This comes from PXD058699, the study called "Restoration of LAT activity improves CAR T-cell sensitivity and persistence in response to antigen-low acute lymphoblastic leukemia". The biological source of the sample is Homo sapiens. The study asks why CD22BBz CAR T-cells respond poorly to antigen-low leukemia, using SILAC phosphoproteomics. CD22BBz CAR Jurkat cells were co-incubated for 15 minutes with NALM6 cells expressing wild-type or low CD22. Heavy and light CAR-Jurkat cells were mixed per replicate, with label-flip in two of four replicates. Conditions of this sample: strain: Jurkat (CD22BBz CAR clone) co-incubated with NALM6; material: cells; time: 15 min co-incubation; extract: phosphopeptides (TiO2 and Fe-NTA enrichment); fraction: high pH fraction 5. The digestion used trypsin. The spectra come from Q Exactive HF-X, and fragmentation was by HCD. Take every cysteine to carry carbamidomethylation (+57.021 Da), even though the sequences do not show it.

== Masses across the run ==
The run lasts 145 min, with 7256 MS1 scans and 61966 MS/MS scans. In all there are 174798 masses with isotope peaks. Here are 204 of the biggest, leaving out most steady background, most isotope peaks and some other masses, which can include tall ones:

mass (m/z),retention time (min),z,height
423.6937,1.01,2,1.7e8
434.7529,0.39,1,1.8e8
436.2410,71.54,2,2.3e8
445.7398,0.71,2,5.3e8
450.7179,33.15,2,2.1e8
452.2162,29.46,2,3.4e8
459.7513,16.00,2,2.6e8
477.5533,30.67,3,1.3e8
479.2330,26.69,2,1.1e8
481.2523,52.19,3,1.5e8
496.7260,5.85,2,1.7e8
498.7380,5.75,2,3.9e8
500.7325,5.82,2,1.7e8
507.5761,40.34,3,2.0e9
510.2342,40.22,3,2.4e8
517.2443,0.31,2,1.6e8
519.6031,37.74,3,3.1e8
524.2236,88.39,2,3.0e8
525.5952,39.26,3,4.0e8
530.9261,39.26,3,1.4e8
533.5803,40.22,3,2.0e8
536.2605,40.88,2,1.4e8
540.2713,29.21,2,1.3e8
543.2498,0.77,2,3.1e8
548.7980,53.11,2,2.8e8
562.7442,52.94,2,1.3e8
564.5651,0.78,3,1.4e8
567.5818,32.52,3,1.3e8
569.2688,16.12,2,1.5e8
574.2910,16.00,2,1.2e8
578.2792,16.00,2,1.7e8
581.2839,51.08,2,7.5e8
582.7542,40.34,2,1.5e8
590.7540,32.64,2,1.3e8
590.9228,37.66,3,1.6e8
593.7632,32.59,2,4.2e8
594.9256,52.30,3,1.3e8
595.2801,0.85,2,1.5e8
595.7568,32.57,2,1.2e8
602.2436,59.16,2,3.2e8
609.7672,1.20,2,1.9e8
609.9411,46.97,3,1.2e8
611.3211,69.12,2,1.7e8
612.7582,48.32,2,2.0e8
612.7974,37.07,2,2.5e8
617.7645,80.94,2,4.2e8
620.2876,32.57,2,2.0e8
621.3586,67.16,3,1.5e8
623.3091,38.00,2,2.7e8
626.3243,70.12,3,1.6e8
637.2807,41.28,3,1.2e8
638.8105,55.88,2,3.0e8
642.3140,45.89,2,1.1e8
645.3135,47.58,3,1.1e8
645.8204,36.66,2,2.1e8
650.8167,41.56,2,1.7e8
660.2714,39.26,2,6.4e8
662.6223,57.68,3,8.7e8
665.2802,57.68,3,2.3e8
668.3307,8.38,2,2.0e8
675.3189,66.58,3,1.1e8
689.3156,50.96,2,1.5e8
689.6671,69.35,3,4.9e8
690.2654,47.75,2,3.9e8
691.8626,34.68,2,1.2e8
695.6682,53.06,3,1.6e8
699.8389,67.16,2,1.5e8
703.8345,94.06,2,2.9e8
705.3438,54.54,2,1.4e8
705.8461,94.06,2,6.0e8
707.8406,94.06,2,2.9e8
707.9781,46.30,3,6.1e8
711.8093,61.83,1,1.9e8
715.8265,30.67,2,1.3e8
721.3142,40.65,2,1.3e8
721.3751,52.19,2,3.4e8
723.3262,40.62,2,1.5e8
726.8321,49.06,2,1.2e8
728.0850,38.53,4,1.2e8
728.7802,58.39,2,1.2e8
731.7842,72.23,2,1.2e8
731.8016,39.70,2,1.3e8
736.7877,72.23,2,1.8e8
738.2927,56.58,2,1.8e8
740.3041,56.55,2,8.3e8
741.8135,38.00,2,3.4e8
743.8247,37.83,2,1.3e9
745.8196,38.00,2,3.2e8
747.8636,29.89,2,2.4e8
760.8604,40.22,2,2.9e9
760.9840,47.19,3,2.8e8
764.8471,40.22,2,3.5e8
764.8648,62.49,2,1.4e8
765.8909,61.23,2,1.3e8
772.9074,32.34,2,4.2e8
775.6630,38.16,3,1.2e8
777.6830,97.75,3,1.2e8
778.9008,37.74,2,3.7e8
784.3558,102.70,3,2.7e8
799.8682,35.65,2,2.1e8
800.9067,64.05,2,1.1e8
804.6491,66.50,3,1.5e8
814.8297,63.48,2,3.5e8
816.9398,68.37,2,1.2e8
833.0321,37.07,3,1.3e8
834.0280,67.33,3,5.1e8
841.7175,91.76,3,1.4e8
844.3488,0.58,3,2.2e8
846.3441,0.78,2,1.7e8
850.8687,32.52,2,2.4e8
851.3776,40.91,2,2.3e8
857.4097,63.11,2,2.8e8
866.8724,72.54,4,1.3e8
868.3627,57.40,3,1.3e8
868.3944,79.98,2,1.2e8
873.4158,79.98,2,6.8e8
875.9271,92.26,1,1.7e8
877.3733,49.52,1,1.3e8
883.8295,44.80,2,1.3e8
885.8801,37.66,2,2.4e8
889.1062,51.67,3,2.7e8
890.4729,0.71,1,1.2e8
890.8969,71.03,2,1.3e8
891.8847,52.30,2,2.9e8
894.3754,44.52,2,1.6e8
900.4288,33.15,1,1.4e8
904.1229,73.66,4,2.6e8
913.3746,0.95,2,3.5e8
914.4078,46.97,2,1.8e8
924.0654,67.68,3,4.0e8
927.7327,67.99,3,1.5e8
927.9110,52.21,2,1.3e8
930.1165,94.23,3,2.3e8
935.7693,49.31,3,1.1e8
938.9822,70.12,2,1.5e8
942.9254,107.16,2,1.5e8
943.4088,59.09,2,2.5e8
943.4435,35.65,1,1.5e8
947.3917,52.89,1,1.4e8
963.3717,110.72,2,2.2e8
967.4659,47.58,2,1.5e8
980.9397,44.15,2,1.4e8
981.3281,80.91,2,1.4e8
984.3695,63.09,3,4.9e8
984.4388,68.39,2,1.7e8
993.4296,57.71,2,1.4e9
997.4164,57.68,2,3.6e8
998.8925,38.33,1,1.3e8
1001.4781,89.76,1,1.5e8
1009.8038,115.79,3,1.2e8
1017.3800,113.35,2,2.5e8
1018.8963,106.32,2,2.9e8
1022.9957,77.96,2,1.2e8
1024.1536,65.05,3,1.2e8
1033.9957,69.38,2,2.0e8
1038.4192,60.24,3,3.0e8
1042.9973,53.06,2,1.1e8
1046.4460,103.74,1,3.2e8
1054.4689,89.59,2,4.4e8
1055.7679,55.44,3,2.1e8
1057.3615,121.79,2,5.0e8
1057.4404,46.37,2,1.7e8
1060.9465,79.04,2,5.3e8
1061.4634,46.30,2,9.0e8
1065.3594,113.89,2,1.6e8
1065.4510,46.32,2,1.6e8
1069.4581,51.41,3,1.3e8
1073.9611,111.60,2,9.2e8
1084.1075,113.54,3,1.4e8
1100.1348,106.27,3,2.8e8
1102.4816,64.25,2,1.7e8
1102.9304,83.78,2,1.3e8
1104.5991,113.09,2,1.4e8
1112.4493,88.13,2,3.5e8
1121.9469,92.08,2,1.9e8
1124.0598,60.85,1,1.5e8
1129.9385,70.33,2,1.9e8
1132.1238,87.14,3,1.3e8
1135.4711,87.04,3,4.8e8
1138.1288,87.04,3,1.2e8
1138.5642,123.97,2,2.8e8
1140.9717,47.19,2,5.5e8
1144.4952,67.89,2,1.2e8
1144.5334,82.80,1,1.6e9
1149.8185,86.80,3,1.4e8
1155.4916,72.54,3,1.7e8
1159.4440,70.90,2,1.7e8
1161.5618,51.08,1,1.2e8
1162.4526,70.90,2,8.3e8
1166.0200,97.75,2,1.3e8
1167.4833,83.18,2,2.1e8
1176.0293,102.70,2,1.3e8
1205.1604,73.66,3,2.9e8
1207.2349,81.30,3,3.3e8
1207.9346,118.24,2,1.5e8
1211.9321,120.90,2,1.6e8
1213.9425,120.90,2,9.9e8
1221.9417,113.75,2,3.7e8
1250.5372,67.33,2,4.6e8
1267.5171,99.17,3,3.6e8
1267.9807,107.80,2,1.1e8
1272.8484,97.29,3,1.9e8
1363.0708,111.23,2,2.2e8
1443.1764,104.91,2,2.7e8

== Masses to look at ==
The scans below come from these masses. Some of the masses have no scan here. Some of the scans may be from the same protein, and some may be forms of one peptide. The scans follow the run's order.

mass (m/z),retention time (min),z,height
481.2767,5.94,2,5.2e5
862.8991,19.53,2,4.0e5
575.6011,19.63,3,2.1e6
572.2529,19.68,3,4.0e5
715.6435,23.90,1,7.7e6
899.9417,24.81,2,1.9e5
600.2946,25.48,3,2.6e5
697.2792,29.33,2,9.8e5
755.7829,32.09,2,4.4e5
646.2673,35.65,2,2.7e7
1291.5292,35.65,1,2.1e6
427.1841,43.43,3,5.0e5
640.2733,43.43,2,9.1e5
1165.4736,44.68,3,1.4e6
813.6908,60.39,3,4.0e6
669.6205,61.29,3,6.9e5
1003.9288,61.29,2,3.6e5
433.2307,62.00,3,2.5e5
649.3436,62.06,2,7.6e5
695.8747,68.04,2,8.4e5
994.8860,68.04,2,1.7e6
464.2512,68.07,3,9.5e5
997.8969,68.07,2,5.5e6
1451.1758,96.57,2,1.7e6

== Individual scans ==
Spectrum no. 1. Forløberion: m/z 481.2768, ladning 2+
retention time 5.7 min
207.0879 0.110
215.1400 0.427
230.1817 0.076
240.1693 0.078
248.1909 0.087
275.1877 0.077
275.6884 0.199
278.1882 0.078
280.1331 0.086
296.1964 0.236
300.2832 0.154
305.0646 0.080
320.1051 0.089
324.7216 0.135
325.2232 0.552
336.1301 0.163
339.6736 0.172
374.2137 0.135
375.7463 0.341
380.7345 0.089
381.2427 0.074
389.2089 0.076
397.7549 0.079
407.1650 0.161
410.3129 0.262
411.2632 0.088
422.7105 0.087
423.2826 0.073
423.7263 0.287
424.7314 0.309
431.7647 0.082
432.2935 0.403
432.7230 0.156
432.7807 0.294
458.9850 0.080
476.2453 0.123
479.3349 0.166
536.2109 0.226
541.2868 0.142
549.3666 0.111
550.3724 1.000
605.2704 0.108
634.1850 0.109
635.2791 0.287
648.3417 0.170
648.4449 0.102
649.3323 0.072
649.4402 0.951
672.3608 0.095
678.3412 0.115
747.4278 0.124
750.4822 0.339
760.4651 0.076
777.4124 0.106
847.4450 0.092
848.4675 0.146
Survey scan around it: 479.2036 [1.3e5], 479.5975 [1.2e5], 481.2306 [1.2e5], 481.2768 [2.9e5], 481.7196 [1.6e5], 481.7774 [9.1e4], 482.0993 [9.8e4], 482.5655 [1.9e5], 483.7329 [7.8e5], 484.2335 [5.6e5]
Peaks accounted for: 410.31 = y3, 648.34 = y5, 747.43 = y6, 374.21 = y6^2, 848.47 = y7, 424.73 = y7^2, 215.14 = b2, 479.33 = y4-H3PO4, 240.17 = y4-H3PO4^2, 550.37 = y5-H3PO4, 275.69 = y5-H3PO4^2, 649.44 = y6-H3PO4, 325.22 = y6-H3PO4^2, 750.48 = y7-H3PO4, 375.75 = y7-H3PO4^2, 296.20 = b3-H2O, 432.29 = parent-H3PO4^2, 230.18 = internal PK(+4.03)
Rank 1: LTVAS(+79.97)PK(+4.03)R(+6.02) 0.99

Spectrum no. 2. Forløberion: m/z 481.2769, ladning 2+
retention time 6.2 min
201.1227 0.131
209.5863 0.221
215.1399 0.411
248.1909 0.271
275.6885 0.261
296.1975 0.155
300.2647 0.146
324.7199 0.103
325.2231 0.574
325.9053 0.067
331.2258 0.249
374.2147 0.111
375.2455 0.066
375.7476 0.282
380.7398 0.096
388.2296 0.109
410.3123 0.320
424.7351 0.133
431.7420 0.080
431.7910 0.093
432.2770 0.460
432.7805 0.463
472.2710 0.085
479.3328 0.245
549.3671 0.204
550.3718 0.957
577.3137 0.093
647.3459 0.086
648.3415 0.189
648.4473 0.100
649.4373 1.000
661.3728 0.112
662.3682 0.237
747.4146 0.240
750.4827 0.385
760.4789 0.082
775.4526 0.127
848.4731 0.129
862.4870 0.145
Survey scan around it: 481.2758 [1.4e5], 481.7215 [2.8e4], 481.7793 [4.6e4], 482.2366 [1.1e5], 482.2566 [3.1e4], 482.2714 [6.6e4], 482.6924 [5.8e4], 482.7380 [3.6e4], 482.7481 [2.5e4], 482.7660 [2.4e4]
Same precursor as scan 1 and at about the same time. Shared peaks include scan 1's b2, y3, y5, y6, y6^2, y7 and y7^2.
Peaks accounted for: 410.31 = y3, 577.31 = y4, 648.34 = y5, 747.41 = y6, 374.21 = y6^2, 848.47 = y7, 424.74 = y7^2, 215.14 = b2, 479.33 = y4-H3PO4, 550.37 = y5-H3PO4, 275.69 = y5-H3PO4^2, 649.44 = y6-H3PO4, 325.22 = y6-H3PO4^2, 750.48 = y7-H3PO4, 375.75 = y7-H3PO4^2, 296.20 = b3-H2O, 472.27 = parent-H2O^2, 201.12 = internal TV
Rank 1: LTVAS(+79.97)PK(+4.03)R(+6.02) 0.99

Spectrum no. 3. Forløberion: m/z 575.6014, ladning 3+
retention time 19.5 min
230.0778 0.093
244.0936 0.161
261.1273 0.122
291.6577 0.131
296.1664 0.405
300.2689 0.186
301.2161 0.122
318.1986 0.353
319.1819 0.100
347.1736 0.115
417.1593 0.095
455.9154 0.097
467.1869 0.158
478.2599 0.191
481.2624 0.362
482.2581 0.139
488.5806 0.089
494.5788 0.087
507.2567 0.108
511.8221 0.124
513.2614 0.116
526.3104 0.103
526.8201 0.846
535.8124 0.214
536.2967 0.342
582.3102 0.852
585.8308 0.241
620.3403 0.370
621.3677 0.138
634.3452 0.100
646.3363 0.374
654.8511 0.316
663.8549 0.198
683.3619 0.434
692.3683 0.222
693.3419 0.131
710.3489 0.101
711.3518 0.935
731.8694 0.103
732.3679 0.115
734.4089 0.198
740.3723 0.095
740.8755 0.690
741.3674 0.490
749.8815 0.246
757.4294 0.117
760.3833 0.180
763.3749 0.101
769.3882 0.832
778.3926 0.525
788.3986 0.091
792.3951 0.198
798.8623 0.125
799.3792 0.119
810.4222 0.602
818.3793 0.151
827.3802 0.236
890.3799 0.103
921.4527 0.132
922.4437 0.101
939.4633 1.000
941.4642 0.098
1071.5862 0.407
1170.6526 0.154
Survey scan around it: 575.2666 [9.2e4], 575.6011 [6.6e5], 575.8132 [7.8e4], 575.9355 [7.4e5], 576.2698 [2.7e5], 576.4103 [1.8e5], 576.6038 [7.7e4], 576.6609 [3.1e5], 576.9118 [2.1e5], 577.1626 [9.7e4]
Peaks accounted for: 318.20 = y2, 481.26 = y3, 582.31 = y4, 291.66 = y4^2, 711.35 = y5, 810.42 = y6, 939.46 = y7, 1071.59 = y8, 536.30 = y8^2, 1170.65 = y9, 585.83 = y9^2, 827.38 = y14^2, 244.09 = b3, 693.34 = y5-H2O, 347.17 = y5-H2O^2, 921.45 = y7-H2O, 922.44 = y7-NH3, 620.34 = y10-H3PO4^2, 663.85 = y11-H3PO4^2, 692.37 = y12-H3PO4^2, 749.88 = y13-H3PO4^2, 778.39 = y14-H3PO4^2, 818.38 = y14-H2O^2, 230.08 = internal GDG
Rank 1: AGDGSS(+79.97)VK(+4.03)EVETYHR(+6.02) 0.95

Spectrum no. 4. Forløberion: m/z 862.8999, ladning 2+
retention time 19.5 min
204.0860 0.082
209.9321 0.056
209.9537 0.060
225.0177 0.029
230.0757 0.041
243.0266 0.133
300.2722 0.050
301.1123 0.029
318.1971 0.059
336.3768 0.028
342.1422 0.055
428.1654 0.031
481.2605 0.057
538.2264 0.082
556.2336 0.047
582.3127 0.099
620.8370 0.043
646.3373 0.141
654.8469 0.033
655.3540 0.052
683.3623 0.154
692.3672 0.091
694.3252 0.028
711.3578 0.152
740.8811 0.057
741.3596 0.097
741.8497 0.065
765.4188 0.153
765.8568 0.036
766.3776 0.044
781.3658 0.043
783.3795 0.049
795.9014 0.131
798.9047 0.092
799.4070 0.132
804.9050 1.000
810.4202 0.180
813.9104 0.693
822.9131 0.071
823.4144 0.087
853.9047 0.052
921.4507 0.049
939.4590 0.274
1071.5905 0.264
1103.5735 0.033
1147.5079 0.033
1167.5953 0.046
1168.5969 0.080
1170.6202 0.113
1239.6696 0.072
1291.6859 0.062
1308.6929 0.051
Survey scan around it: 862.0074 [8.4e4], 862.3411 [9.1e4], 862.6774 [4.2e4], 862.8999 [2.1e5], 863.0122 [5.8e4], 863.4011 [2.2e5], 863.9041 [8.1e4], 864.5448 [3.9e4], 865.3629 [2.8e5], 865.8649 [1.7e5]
The same neutral mass as scan 3, at another charge and at about the same time. The peaks in common include scan 3's y2, y3, y4, y5, y6, y7 and y8.
Peaks accounted for: 318.20 = y2, 481.26 = y3, 582.31 = y4, 711.36 = y5, 810.42 = y6, 939.46 = y7, 1071.59 = y8, 741.36 = y12^2, 301.11 = b4, 694.33 = y5-NH3, 921.45 = y7-H2O, 1239.67 = y10-H3PO4, 692.37 = y12-H3PO4^2, 556.23 = b7-H3PO4, 813.91 = parent-H3PO4^2, 853.90 = parent-H2O^2, 230.08 = internal GDG
Rank 1: AGDGSS(+79.97)VK(+4.03)EVETYHR(+6.02) 0.70; else AGDGS(+79.97)SVK(+4.03)EVETYHR(+6.02) 0.30
The peaks do not settle the modification site.

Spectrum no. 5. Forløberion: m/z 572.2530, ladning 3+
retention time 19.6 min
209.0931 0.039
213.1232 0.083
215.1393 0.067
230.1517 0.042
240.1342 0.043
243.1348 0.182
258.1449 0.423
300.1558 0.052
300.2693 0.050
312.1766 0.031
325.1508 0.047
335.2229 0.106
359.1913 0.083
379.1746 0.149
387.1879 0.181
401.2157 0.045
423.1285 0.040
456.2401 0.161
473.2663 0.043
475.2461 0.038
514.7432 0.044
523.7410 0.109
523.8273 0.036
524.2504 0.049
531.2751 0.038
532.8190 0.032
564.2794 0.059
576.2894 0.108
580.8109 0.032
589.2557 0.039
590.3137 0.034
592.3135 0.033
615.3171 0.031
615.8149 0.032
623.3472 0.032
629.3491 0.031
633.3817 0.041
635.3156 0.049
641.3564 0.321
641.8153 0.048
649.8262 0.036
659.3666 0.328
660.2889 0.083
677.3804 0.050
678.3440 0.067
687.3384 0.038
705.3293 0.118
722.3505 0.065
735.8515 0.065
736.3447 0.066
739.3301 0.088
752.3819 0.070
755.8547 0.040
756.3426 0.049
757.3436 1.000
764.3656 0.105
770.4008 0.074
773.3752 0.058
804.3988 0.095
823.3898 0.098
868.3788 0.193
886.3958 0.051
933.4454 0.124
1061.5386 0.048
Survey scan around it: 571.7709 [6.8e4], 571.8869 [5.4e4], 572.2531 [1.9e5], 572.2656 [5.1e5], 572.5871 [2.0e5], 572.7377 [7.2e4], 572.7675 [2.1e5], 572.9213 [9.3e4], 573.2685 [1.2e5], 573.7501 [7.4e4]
Against scan 3, this peptide measures about 10.05 Da lighter. Shifted by that mass, divided by the ion's charge: scan 3's y8 to 1061.54, y8^2 to 531.28, y9^2 to 580.81.
Peaks accounted for: 312.18 = y2, 475.25 = y3, 576.29 = y4, 705.33 = y5, 804.40 = y6, 933.45 = y7, 1061.54 = y8, 531.28 = y8^2, 580.81 = y9^2, 736.34 = y12^2, 615.32 = y10-H3PO4^2, 687.34 = y12-H3PO4^2, 773.38 = y14-H3PO4^2, 615.81 = y10-H3PO4^2 isotope
Rank 1: AGDGSS(+79.97)VKEVETYHR 0.80; else AGDGS(+79.97)SVKEVETYHR 0.10
The peaks do not settle the modification site.

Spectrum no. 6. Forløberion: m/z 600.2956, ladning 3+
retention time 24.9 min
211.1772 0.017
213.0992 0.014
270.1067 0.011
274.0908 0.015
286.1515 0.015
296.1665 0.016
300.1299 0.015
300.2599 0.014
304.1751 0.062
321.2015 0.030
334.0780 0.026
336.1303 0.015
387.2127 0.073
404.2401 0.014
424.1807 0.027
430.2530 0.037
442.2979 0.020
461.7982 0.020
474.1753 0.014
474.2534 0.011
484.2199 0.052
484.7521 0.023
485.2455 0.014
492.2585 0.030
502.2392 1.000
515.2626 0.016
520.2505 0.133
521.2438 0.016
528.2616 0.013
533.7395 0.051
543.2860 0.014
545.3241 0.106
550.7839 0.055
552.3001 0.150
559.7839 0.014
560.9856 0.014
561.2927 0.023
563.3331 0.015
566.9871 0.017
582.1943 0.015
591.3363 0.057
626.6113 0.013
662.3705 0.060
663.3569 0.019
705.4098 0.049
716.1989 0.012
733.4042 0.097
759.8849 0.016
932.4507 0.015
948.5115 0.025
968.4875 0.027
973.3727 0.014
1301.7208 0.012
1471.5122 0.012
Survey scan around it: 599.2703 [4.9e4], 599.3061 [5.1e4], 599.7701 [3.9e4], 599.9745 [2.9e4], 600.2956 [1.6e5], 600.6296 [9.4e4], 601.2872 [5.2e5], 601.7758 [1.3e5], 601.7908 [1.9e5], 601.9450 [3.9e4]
Peaks accounted for: 545.32 = y5, 533.74 = y10^2, 492.26 = b4, 591.34 = b5, 296.17 = b5^2, 662.37 = b6, 733.40 = b7, 430.25 = y4-H2O, 968.49 = y10-H3PO4, 484.75 = y10-H3PO4^2, 474.25 = b4-H2O, 528.26 = b11-H2O^2, 563.33 = a5, 705.41 = a7
Rank 1: R(+6.02)QSNVAAPGDAT(+79.97)PPAEK(+4.03) 0.75; else none of these 0.25

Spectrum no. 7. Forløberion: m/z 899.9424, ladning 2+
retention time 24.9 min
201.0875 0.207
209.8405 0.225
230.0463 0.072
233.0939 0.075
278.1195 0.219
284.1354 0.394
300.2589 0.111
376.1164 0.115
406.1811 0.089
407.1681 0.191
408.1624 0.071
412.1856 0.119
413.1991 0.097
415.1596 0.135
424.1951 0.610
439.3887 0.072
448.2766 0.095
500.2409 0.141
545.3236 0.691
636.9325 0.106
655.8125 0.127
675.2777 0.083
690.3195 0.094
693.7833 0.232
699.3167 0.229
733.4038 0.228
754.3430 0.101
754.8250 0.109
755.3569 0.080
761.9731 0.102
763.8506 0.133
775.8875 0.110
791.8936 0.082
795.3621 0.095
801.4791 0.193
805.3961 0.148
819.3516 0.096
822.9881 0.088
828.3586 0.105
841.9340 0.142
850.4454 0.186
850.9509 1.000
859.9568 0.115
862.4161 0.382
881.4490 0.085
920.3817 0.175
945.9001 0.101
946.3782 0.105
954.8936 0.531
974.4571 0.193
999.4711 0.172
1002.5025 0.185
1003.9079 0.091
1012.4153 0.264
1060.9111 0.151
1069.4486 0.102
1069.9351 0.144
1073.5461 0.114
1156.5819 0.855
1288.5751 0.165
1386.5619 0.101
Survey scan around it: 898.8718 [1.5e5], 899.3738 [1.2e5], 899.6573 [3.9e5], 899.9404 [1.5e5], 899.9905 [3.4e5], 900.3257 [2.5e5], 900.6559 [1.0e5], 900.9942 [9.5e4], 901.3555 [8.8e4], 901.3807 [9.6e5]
Peaks accounted for: 448.28 = y4, 545.32 = y5, 733.40 = b7, 1002.50 = b10, 1073.55 = b11, 1156.58 = b12-H3PO4, 775.89 = b16-H3PO4^2, 850.95 = parent-H3PO4^2
Rank 1: R(+6.02)QSNVAAPGDAT(+79.97)PPAEK(+4.03) 0.75; else none of these 0.25

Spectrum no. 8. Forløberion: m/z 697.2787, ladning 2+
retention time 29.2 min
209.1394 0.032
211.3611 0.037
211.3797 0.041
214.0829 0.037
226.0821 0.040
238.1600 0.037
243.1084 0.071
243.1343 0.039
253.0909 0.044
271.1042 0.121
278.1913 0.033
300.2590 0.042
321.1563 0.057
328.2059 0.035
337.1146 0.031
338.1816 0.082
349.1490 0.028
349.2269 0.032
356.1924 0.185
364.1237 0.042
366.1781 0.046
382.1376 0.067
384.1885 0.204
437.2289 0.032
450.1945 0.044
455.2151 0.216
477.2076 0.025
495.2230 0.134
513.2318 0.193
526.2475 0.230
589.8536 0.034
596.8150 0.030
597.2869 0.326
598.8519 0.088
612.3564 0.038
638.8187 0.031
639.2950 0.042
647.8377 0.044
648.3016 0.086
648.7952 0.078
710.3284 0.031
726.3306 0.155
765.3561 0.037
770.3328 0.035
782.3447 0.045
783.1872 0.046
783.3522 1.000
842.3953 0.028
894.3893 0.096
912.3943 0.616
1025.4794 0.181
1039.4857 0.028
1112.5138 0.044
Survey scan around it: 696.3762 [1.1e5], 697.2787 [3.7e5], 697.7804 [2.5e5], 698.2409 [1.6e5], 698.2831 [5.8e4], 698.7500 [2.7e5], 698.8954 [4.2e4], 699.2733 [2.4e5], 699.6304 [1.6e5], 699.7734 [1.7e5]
Peaks accounted for: 238.16 = y2, 455.22 = y4, 526.25 = y5, 597.29 = y6, 726.33 = y7, 783.35 = y8, 912.39 = y9, 1025.48 = y10, 1112.51 = y11, 894.39 = y9-H2O, 271.10 = b4-H3PO4, 384.19 = b5-H3PO4, 513.23 = b6-H3PO4, 770.33 = b9-H3PO4, 243.13 = internal LE
Rank 1: GS(+79.97)GSLEGEAAGCGR(+6.02) 0.90; else GSGS(+79.97)LEGEAAGCGR(+6.02) 0.05
The peaks do not settle the modification site.

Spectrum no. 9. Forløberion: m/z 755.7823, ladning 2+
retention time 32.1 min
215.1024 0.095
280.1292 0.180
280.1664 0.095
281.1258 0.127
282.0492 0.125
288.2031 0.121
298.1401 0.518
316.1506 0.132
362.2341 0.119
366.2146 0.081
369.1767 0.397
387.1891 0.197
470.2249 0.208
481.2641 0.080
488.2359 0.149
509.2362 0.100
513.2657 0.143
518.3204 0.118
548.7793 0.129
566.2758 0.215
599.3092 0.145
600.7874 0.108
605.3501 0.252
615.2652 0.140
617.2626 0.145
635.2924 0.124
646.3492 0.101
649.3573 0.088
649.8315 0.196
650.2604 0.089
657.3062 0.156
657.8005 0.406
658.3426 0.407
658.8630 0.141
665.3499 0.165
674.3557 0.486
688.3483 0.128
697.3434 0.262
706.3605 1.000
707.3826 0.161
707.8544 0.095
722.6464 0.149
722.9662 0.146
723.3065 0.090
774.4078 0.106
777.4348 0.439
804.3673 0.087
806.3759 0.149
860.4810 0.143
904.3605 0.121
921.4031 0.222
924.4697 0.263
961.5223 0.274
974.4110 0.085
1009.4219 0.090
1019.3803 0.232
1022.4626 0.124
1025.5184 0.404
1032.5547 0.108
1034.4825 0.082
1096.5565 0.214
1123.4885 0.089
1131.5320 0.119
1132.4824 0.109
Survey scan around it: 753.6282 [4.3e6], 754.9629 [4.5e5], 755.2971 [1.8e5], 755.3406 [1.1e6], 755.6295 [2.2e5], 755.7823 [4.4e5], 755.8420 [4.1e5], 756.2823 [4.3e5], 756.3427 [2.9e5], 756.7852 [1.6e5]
Peaks accounted for: 362.23 = y3, 904.36 = y8, 1019.38 = y9, 1132.48 = y10, 615.27 = y11^2, 282.05 = b2, 646.35 = y7-H3PO4, 806.38 = y8-H3PO4, 921.40 = y9-H3PO4, 1034.48 = y10-H3PO4, 1131.53 = y11-H3PO4, 566.28 = y11-H3PO4^2, 281.13 = b3-H3PO4, 509.24 = b5-H3PO4
Rank 1: NS(+79.97)PLDCGSAS(+79.97)PNK(+4.03) 0.85; else NS(+79.97)PLDCGS(+79.97)ASPNK(+4.03) 0.10
The peaks do not settle the modification site.

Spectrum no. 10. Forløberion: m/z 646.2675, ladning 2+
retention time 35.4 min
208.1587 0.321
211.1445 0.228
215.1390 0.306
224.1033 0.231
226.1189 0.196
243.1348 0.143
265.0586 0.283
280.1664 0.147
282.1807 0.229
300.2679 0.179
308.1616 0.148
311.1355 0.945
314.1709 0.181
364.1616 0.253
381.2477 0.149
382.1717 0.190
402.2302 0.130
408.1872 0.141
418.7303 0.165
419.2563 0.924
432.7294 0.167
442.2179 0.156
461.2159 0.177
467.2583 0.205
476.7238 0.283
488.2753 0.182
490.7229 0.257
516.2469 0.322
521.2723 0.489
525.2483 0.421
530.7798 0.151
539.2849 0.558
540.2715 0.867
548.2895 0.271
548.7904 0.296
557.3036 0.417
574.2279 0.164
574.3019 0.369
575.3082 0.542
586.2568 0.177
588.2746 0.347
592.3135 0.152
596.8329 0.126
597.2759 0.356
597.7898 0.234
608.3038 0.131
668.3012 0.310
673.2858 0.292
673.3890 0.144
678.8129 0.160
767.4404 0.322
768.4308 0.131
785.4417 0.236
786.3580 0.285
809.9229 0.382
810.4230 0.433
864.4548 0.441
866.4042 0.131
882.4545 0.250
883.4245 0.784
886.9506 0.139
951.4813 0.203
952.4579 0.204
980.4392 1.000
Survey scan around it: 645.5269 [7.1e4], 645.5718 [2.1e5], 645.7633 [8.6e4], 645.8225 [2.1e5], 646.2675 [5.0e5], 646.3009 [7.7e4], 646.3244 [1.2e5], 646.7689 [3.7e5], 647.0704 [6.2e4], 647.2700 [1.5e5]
Peaks accounted for: 208.16 = y2, 419.26 = y4, 586.26 = y5, 673.29 = y6, 786.36 = y7, 883.42 = y8, 442.22 = y8^2, 402.23 = y4-NH3, 488.28 = y5-H3PO4, 575.31 = y6-H3PO4, 785.44 = y8-H3PO4, 866.40 = y8-NH3, 952.46 = y9-H3PO4, 476.72 = y9-H3PO4^2, 525.25 = y10-H3PO4^2, 224.10 = b3-H2O, 311.14 = b4-H3PO4, 408.19 = b5-H3PO4, 521.27 = b6-H3PO4, 608.30 = b7-H3PO4, 597.28 = parent-H3PO4^2
Rank 1: SGPS(+79.97)PLSS(+79.97)PNGK(+4.03) 0.95

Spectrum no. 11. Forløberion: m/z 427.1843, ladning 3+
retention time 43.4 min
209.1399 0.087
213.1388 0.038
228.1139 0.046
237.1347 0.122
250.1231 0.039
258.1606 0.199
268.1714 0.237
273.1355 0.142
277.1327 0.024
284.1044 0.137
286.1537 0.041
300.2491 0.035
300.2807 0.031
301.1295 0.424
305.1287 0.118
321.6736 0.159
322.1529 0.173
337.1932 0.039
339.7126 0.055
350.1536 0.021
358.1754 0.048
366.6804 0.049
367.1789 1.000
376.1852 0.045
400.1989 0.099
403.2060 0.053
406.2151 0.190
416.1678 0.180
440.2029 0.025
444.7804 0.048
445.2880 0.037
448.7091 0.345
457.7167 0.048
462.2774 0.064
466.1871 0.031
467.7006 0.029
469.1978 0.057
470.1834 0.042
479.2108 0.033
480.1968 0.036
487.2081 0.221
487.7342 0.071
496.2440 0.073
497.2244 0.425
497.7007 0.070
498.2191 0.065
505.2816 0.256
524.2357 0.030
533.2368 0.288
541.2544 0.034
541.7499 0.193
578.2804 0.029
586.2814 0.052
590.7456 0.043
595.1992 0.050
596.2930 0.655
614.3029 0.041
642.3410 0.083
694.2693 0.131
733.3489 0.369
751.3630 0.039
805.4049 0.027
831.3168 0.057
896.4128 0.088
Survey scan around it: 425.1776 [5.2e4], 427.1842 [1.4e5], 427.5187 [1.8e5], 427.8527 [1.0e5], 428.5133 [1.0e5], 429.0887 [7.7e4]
Peaks accounted for: 268.17 = y2, 595.20 = y4, 694.27 = y5, 831.32 = y6, 416.17 = y6^2, 497.70 = y7^2, 590.75 = y8^2, 286.15 = b2, 586.28 = b4, 337.19 = y3-H3PO4, 497.22 = y4-H3PO4, 596.29 = y5-H3PO4, 733.35 = y6-H3PO4, 367.18 = y6-H3PO4^2, 896.41 = y7-H3PO4, 448.71 = y7-H3PO4^2, 541.75 = y8-H3PO4^2, 258.16 = a2, 209.14 = internal HV-CO, 237.13 = internal HV, 273.14 = internal YH-CO, 301.13 = internal YH, 400.20 = internal YHV, 487.21 = internal WYH
Rank 1: VWYHVCS(+79.97)SR(+6.02) 0.95

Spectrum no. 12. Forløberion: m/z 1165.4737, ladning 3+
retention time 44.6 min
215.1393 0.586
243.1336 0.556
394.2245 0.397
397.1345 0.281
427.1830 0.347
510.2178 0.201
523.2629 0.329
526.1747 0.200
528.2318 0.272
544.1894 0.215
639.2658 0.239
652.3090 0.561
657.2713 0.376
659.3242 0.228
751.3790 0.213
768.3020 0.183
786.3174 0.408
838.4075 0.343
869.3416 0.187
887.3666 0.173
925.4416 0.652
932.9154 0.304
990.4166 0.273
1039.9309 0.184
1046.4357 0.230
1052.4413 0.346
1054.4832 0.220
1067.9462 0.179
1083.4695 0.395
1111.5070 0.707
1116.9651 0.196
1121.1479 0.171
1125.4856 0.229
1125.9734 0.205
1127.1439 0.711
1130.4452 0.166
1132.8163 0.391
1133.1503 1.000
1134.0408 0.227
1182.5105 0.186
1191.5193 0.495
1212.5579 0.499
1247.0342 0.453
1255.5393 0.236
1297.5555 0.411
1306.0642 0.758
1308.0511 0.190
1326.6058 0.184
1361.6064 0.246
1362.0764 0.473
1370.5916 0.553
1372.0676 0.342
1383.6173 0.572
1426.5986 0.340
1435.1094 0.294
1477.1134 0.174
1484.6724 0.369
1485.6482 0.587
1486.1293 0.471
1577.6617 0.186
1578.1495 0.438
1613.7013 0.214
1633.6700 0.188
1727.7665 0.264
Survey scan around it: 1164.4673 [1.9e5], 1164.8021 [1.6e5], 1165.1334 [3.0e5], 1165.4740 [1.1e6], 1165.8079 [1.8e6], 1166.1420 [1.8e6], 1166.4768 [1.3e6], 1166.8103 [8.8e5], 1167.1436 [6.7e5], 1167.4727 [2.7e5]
Peaks accounted for: 394.22 = y3, 523.26 = y4, 652.31 = y5, 751.38 = y6, 838.41 = y7, 925.44 = y8, 1054.48 = y9, 1111.51 = y10, 1212.56 = y11, 1326.61 = y12, 1383.62 = y13, 1484.67 = y14, 1613.70 = y15, 1727.77 = y16, 932.92 = y17^2, 990.42 = y18^2, 1083.47 = y20^2, 1191.52 = y22^2, 1255.54 = y23^2, 1306.06 = y24^2, 1370.59 = y25^2, 1435.11 = y26^2, 1485.65 = y27^2, 243.13 = b2, 1125.49 = y21-NH3^2, 1182.51 = y22-H2O^2, 1247.03 = y23-NH3^2, 1297.56 = y24-NH3^2, 1362.08 = y25-NH3^2, 1426.60 = y26-NH3^2, 1477.11 = y27-NH3^2, 1577.66 = y29-H3PO4^2, 427.18 = b4-H3PO4, 528.23 = b5-H3PO4, 657.27 = b6-H3PO4, 786.32 = b7-H3PO4, 887.37 = b8-H3PO4, 1130.45 = b10-H3PO4, 215.14 = a2, 1132.82 = parent-H3PO4^3, 1133.15 = parent-H3PO4^3 isotope
Rank 1: IES(+79.97)DTEETQDTSVDHNETGNTGESSVEENEK(+4.03) 0.90; else IESDT(+79.97)EETQDTSVDHNETGNTGESSVEENEK(+4.03) 0.10
The peaks do not settle the modification site.

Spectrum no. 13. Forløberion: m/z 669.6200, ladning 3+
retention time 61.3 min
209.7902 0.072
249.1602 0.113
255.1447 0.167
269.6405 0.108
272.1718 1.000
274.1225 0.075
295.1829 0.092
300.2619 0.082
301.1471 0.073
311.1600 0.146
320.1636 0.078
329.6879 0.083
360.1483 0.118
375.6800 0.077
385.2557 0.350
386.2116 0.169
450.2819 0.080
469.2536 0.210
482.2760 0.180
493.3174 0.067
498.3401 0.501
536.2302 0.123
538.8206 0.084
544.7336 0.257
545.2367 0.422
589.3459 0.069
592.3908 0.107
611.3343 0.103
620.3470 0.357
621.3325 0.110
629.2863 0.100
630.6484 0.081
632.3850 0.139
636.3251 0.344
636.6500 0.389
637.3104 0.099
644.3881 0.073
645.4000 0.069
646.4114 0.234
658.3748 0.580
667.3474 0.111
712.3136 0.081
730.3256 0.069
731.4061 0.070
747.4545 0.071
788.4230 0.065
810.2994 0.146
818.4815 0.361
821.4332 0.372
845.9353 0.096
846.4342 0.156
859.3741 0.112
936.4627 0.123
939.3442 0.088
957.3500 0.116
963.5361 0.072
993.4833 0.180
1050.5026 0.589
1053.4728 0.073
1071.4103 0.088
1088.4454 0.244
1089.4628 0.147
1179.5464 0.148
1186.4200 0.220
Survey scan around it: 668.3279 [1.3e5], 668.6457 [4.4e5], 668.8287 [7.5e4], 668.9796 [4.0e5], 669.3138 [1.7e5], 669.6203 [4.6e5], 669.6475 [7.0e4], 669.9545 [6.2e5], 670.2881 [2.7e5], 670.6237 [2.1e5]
Peaks accounted for: 272.17 = y2, 385.26 = y3, 498.34 = y4, 658.37 = y5, 329.69 = y5^2, 821.43 = y6, 936.46 = y7, 993.48 = y8, 1050.50 = y9, 1179.55 = y10, 386.21 = b3, 957.35 = b7, 1186.42 = b10, 255.14 = y2-NH3, 469.25 = b4-H3PO4, 629.29 = b5-H3PO4, 730.33 = b6-H3PO4, 810.30 = b6-H2O, 859.37 = b7-H3PO4, 939.34 = b7-H2O, 1088.45 = b10-H3PO4, 274.12 = internal CL
Rank 1: RTQT(+79.97)CTEGGDYCLIPR 0.90; else RT(+79.97)QTCTEGGDYCLIPR 0.10
The peaks do not settle the modification site.

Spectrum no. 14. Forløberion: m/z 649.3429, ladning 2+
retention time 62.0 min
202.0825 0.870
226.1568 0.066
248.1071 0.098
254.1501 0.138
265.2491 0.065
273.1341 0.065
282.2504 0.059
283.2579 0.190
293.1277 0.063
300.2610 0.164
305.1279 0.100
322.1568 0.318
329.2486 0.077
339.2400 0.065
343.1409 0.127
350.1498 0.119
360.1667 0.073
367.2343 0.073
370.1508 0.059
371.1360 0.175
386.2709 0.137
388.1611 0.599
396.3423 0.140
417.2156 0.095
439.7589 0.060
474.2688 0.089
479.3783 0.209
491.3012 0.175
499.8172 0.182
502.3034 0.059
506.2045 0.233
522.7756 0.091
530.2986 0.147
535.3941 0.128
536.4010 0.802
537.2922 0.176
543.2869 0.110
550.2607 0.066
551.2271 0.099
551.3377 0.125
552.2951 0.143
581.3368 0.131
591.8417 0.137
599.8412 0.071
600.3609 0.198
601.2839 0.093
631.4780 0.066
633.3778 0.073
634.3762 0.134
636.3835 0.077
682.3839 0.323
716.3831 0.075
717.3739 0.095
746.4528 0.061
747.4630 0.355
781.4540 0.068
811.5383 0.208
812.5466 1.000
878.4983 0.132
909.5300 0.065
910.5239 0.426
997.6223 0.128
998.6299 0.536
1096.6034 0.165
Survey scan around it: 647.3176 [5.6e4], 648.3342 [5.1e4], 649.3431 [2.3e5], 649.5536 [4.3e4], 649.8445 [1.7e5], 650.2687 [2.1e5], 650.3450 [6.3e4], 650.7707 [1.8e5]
Peaks accounted for: 283.26 = y2, 396.34 = y3, 634.38 = y5, 747.46 = y6, 910.52 = y7, 1096.60 = y8, 202.08 = b2, 388.16 = b3, 551.23 = b4, 265.25 = y2-H2O, 479.38 = y4-H3PO4, 536.40 = y5-H3PO4, 812.55 = y7-H3PO4, 998.63 = y8-H3PO4, 499.82 = y8-H3PO4^2, 370.15 = b3-H2O, 371.14 = b3-NH3, 360.17 = a3, 600.36 = parent-H3PO4^2, 322.16 = internal WY-CO, 350.15 = internal WY
Rank 1: SNWYLGT(+79.97)IK(+4.03)K(+4.03) 0.99

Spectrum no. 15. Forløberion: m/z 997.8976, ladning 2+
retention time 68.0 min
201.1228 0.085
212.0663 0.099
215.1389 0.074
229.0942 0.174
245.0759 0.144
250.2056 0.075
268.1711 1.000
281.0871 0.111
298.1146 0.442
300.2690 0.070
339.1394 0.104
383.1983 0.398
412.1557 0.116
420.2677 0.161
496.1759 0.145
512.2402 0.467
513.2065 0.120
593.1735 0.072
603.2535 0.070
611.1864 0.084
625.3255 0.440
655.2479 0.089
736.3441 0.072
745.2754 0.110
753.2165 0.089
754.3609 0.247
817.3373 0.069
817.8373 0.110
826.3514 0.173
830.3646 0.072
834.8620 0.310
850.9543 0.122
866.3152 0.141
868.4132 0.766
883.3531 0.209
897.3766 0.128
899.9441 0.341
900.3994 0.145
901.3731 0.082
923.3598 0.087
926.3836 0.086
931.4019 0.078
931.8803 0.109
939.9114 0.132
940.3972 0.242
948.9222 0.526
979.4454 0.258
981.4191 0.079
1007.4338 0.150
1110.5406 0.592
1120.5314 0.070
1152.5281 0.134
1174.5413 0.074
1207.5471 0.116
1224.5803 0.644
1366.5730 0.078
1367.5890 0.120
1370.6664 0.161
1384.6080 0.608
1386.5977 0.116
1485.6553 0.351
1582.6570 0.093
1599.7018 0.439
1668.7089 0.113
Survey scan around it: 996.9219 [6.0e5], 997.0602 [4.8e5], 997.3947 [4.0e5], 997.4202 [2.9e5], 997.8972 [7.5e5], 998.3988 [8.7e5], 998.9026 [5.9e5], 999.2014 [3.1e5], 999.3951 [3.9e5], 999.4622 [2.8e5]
Peaks accounted for: 268.17 = y2, 383.20 = y3, 512.24 = y4, 625.33 = y5, 754.36 = y6, 868.41 = y7, 1110.54 = y9, 1224.58 = y10, 1384.61 = y11, 1485.66 = y12, 1599.70 = y13, 229.09 = b2, 611.19 = b5, 979.45 = y8-H2O, 1207.55 = y10-NH3, 1367.59 = y11-NH3, 1582.66 = y13-NH3, 1668.71 = y14-H3PO4, 834.86 = y14-H3PO4^2, 931.88 = y15-H2O^2, 212.07 = b2-NH3, 298.11 = b3-H3PO4, 412.16 = b4-H3PO4, 513.21 = b5-H3PO4, 593.17 = b5-H2O, 948.92 = parent-H3PO4^2, 245.08 = internal ED
Rank 1: NNS(+79.97)NTCNIENELEDSR(+6.02) 0.99

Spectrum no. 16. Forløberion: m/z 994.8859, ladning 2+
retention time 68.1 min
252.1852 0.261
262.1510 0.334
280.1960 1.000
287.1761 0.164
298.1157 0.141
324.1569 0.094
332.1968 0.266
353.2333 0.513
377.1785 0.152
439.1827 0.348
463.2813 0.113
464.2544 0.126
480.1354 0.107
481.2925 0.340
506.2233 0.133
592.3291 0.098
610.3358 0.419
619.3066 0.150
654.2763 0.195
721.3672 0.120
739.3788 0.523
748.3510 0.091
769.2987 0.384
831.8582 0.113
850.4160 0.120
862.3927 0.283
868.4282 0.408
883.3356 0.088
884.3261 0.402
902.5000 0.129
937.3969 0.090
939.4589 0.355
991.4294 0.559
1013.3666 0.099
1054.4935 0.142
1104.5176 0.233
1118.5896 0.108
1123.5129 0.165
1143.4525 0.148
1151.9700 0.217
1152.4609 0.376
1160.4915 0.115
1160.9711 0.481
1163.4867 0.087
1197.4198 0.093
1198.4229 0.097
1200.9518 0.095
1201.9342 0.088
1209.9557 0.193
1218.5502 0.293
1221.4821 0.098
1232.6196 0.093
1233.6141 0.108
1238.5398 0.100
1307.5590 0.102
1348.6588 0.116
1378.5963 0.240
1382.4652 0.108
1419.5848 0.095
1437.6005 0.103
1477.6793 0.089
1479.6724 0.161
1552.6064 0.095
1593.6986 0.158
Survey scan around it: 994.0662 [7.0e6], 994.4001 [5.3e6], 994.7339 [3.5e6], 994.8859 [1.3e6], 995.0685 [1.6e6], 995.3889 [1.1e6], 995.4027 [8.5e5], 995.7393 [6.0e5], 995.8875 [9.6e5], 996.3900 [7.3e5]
Relative to scan 15, this peptide measures about 6.02 Da lighter. Moved by the same mass: scan 15's y2 to 262.15, y3 to 377.18, y4 to 506.22, y5 to 619.31, y6 to 748.35.
Peaks accounted for: 262.15 = y2, 377.18 = y3, 506.22 = y4, 619.31 = y5, 748.35 = y6, 862.39 = y7, 991.43 = y8, 1104.52 = y9, 1218.55 = y10, 1378.60 = y11, 1593.70 = y13, 831.86 = y14-H3PO4^2, 298.12 = b3-H3PO4, 1143.45 = b10-H3PO4
Rank 1: NNS(+79.97)NTCNIENELEDSR 0.90; else NNSNT(+79.97)CNIENELEDSR 0.10
The peaks do not settle the modification site.

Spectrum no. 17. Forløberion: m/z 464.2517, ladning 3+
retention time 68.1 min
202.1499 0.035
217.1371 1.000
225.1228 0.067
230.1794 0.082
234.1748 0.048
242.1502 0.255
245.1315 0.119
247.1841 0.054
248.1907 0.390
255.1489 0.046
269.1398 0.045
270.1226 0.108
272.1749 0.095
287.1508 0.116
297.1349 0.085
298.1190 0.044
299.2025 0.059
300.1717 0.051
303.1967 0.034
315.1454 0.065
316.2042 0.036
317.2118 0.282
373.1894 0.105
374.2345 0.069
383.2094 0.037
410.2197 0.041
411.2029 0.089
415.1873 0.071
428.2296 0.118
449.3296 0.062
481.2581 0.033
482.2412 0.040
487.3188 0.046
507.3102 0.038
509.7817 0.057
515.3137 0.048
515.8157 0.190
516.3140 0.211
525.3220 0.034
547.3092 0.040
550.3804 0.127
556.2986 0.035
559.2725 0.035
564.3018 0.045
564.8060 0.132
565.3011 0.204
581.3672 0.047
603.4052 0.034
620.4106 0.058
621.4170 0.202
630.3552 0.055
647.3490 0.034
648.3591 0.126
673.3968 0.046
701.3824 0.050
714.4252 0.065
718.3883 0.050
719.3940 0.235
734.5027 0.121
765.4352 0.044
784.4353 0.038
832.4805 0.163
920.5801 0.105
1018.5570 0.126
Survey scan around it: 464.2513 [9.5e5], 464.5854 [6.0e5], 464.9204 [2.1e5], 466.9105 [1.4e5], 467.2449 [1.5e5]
Peaks accounted for: 248.19 = y2, 415.19 = y3, 547.31 = y4, 648.36 = y5, 719.39 = y6, 832.48 = y7, 1018.56 = y8, 509.78 = y8^2, 630.36 = y10^2, 245.13 = b2, 373.19 = b3, 559.27 = b4, 230.18 = y2-H2O, 317.21 = y3-H3PO4, 449.33 = y4-H3PO4, 550.38 = y5-H3PO4, 621.42 = y6-H3PO4, 701.38 = y6-H2O, 734.50 = y7-H3PO4, 920.58 = y8-H3PO4, 564.81 = y9-H2O^2, 565.30 = y9-NH3^2, 581.37 = y10-H3PO4^2, 217.14 = a2, 234.17 = internal TK(+4.03), 242.15 = internal LQ, 272.17 = internal WL-CO, 287.15 = internal QW-CO, 300.17 = internal WL, 315.15 = internal QW, 428.23 = internal LQW
Rank 1: MLQWLATK(+4.03)S(+79.97)PK(+4.03) 0.99

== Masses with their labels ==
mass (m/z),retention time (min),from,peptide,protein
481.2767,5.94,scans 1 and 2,LTVAS(+79.97)PK(+4.03)R(+6.02),ANKRD17
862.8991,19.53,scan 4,AGDGSS(+79.97)VK(+4.03)EVETYHR(+6.02) (site uncertain),ATAD2
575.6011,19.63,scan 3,AGDGSS(+79.97)VK(+4.03)EVETYHR(+6.02),ATAD2
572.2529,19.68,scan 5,AGDGSS(+79.97)VKEVETYHR (site uncertain),ATAD2
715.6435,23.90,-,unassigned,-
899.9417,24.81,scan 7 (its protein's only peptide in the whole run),R(+6.02)QSNVAAPGDAT(+79.97)PPAEK(+4.03) (uncertain),"PPP1R10, if the peptide is right (rests on one peptide)"
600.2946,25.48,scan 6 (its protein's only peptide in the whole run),R(+6.02)QSNVAAPGDAT(+79.97)PPAEK(+4.03) (uncertain),"PPP1R10, if the peptide is right (rests on one peptide)"
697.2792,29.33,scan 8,GS(+79.97)GSLEGEAAGCGR(+6.02) (site uncertain),ARHGAP30
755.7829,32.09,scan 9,NS(+79.97)PLDCGSAS(+79.97)PNK(+4.03) (site uncertain),ANKRD17
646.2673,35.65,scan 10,SGPS(+79.97)PLSS(+79.97)PNGK(+4.03),ANKRD17
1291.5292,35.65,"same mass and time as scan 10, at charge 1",SGPS(+79.97)PLSS(+79.97)PNGK(+4.03),ANKRD17
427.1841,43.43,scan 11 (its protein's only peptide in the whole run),VWYHVCS(+79.97)SR(+6.02),DDX1 (rests on one peptide)
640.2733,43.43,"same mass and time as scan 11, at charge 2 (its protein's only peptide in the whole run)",VWYHVCS(+79.97)SR(+6.02),DDX1 (rests on one peptide)
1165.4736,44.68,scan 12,IES(+79.97)DTEETQDTSVDHNETGNTGESSVEENEK(+4.03) (site uncertain),ATAD2
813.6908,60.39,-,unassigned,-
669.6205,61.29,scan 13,RTQT(+79.97)CTEGGDYCLIPR (site uncertain),ARHGAP30
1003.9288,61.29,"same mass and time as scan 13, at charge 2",RTQT(+79.97)CTEGGDYCLIPR (site uncertain),ARHGAP30
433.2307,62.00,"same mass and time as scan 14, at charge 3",SNWYLGT(+79.97)IK(+4.03)K(+4.03),ATAD2
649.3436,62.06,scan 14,SNWYLGT(+79.97)IK(+4.03)K(+4.03),ATAD2
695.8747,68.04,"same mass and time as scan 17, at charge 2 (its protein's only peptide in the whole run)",MLQWLATK(+4.03)S(+79.97)PK(+4.03),HMCES (rests on one peptide)
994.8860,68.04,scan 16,NNS(+79.97)NTCNIENELEDSR (site uncertain),ATAD2
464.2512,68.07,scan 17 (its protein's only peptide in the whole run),MLQWLATK(+4.03)S(+79.97)PK(+4.03),HMCES (rests on one peptide)
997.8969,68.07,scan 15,NNS(+79.97)NTCNIENELEDSR(+6.02),ATAD2
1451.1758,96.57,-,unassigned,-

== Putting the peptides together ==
- Scans 1, 2, 9 and 10: 3 peptides of Ankyrin repeat domain-containing protein 17 (ANKRD17, O75179). These scans cover residues 1693-1712 and 2058-2070 of its 2603 residues.
- Scans 3, 4, 5, 12, 14, 15 and 16: 4 peptides of ATPase family AAA domain-containing protein 2 (ATAD2, Q6PL18). These scans cover residues 56-70, 1170-1179, 1198-1228 and 1241-1256 of its 1390 residues.
- Scans 8 and 13: 2 peptides of Rho GTPase-activating protein 30 (ARHGAP30, Q7Z6I6). These scans cover residues 629-642 and 1017-1032 of its 1101 residues.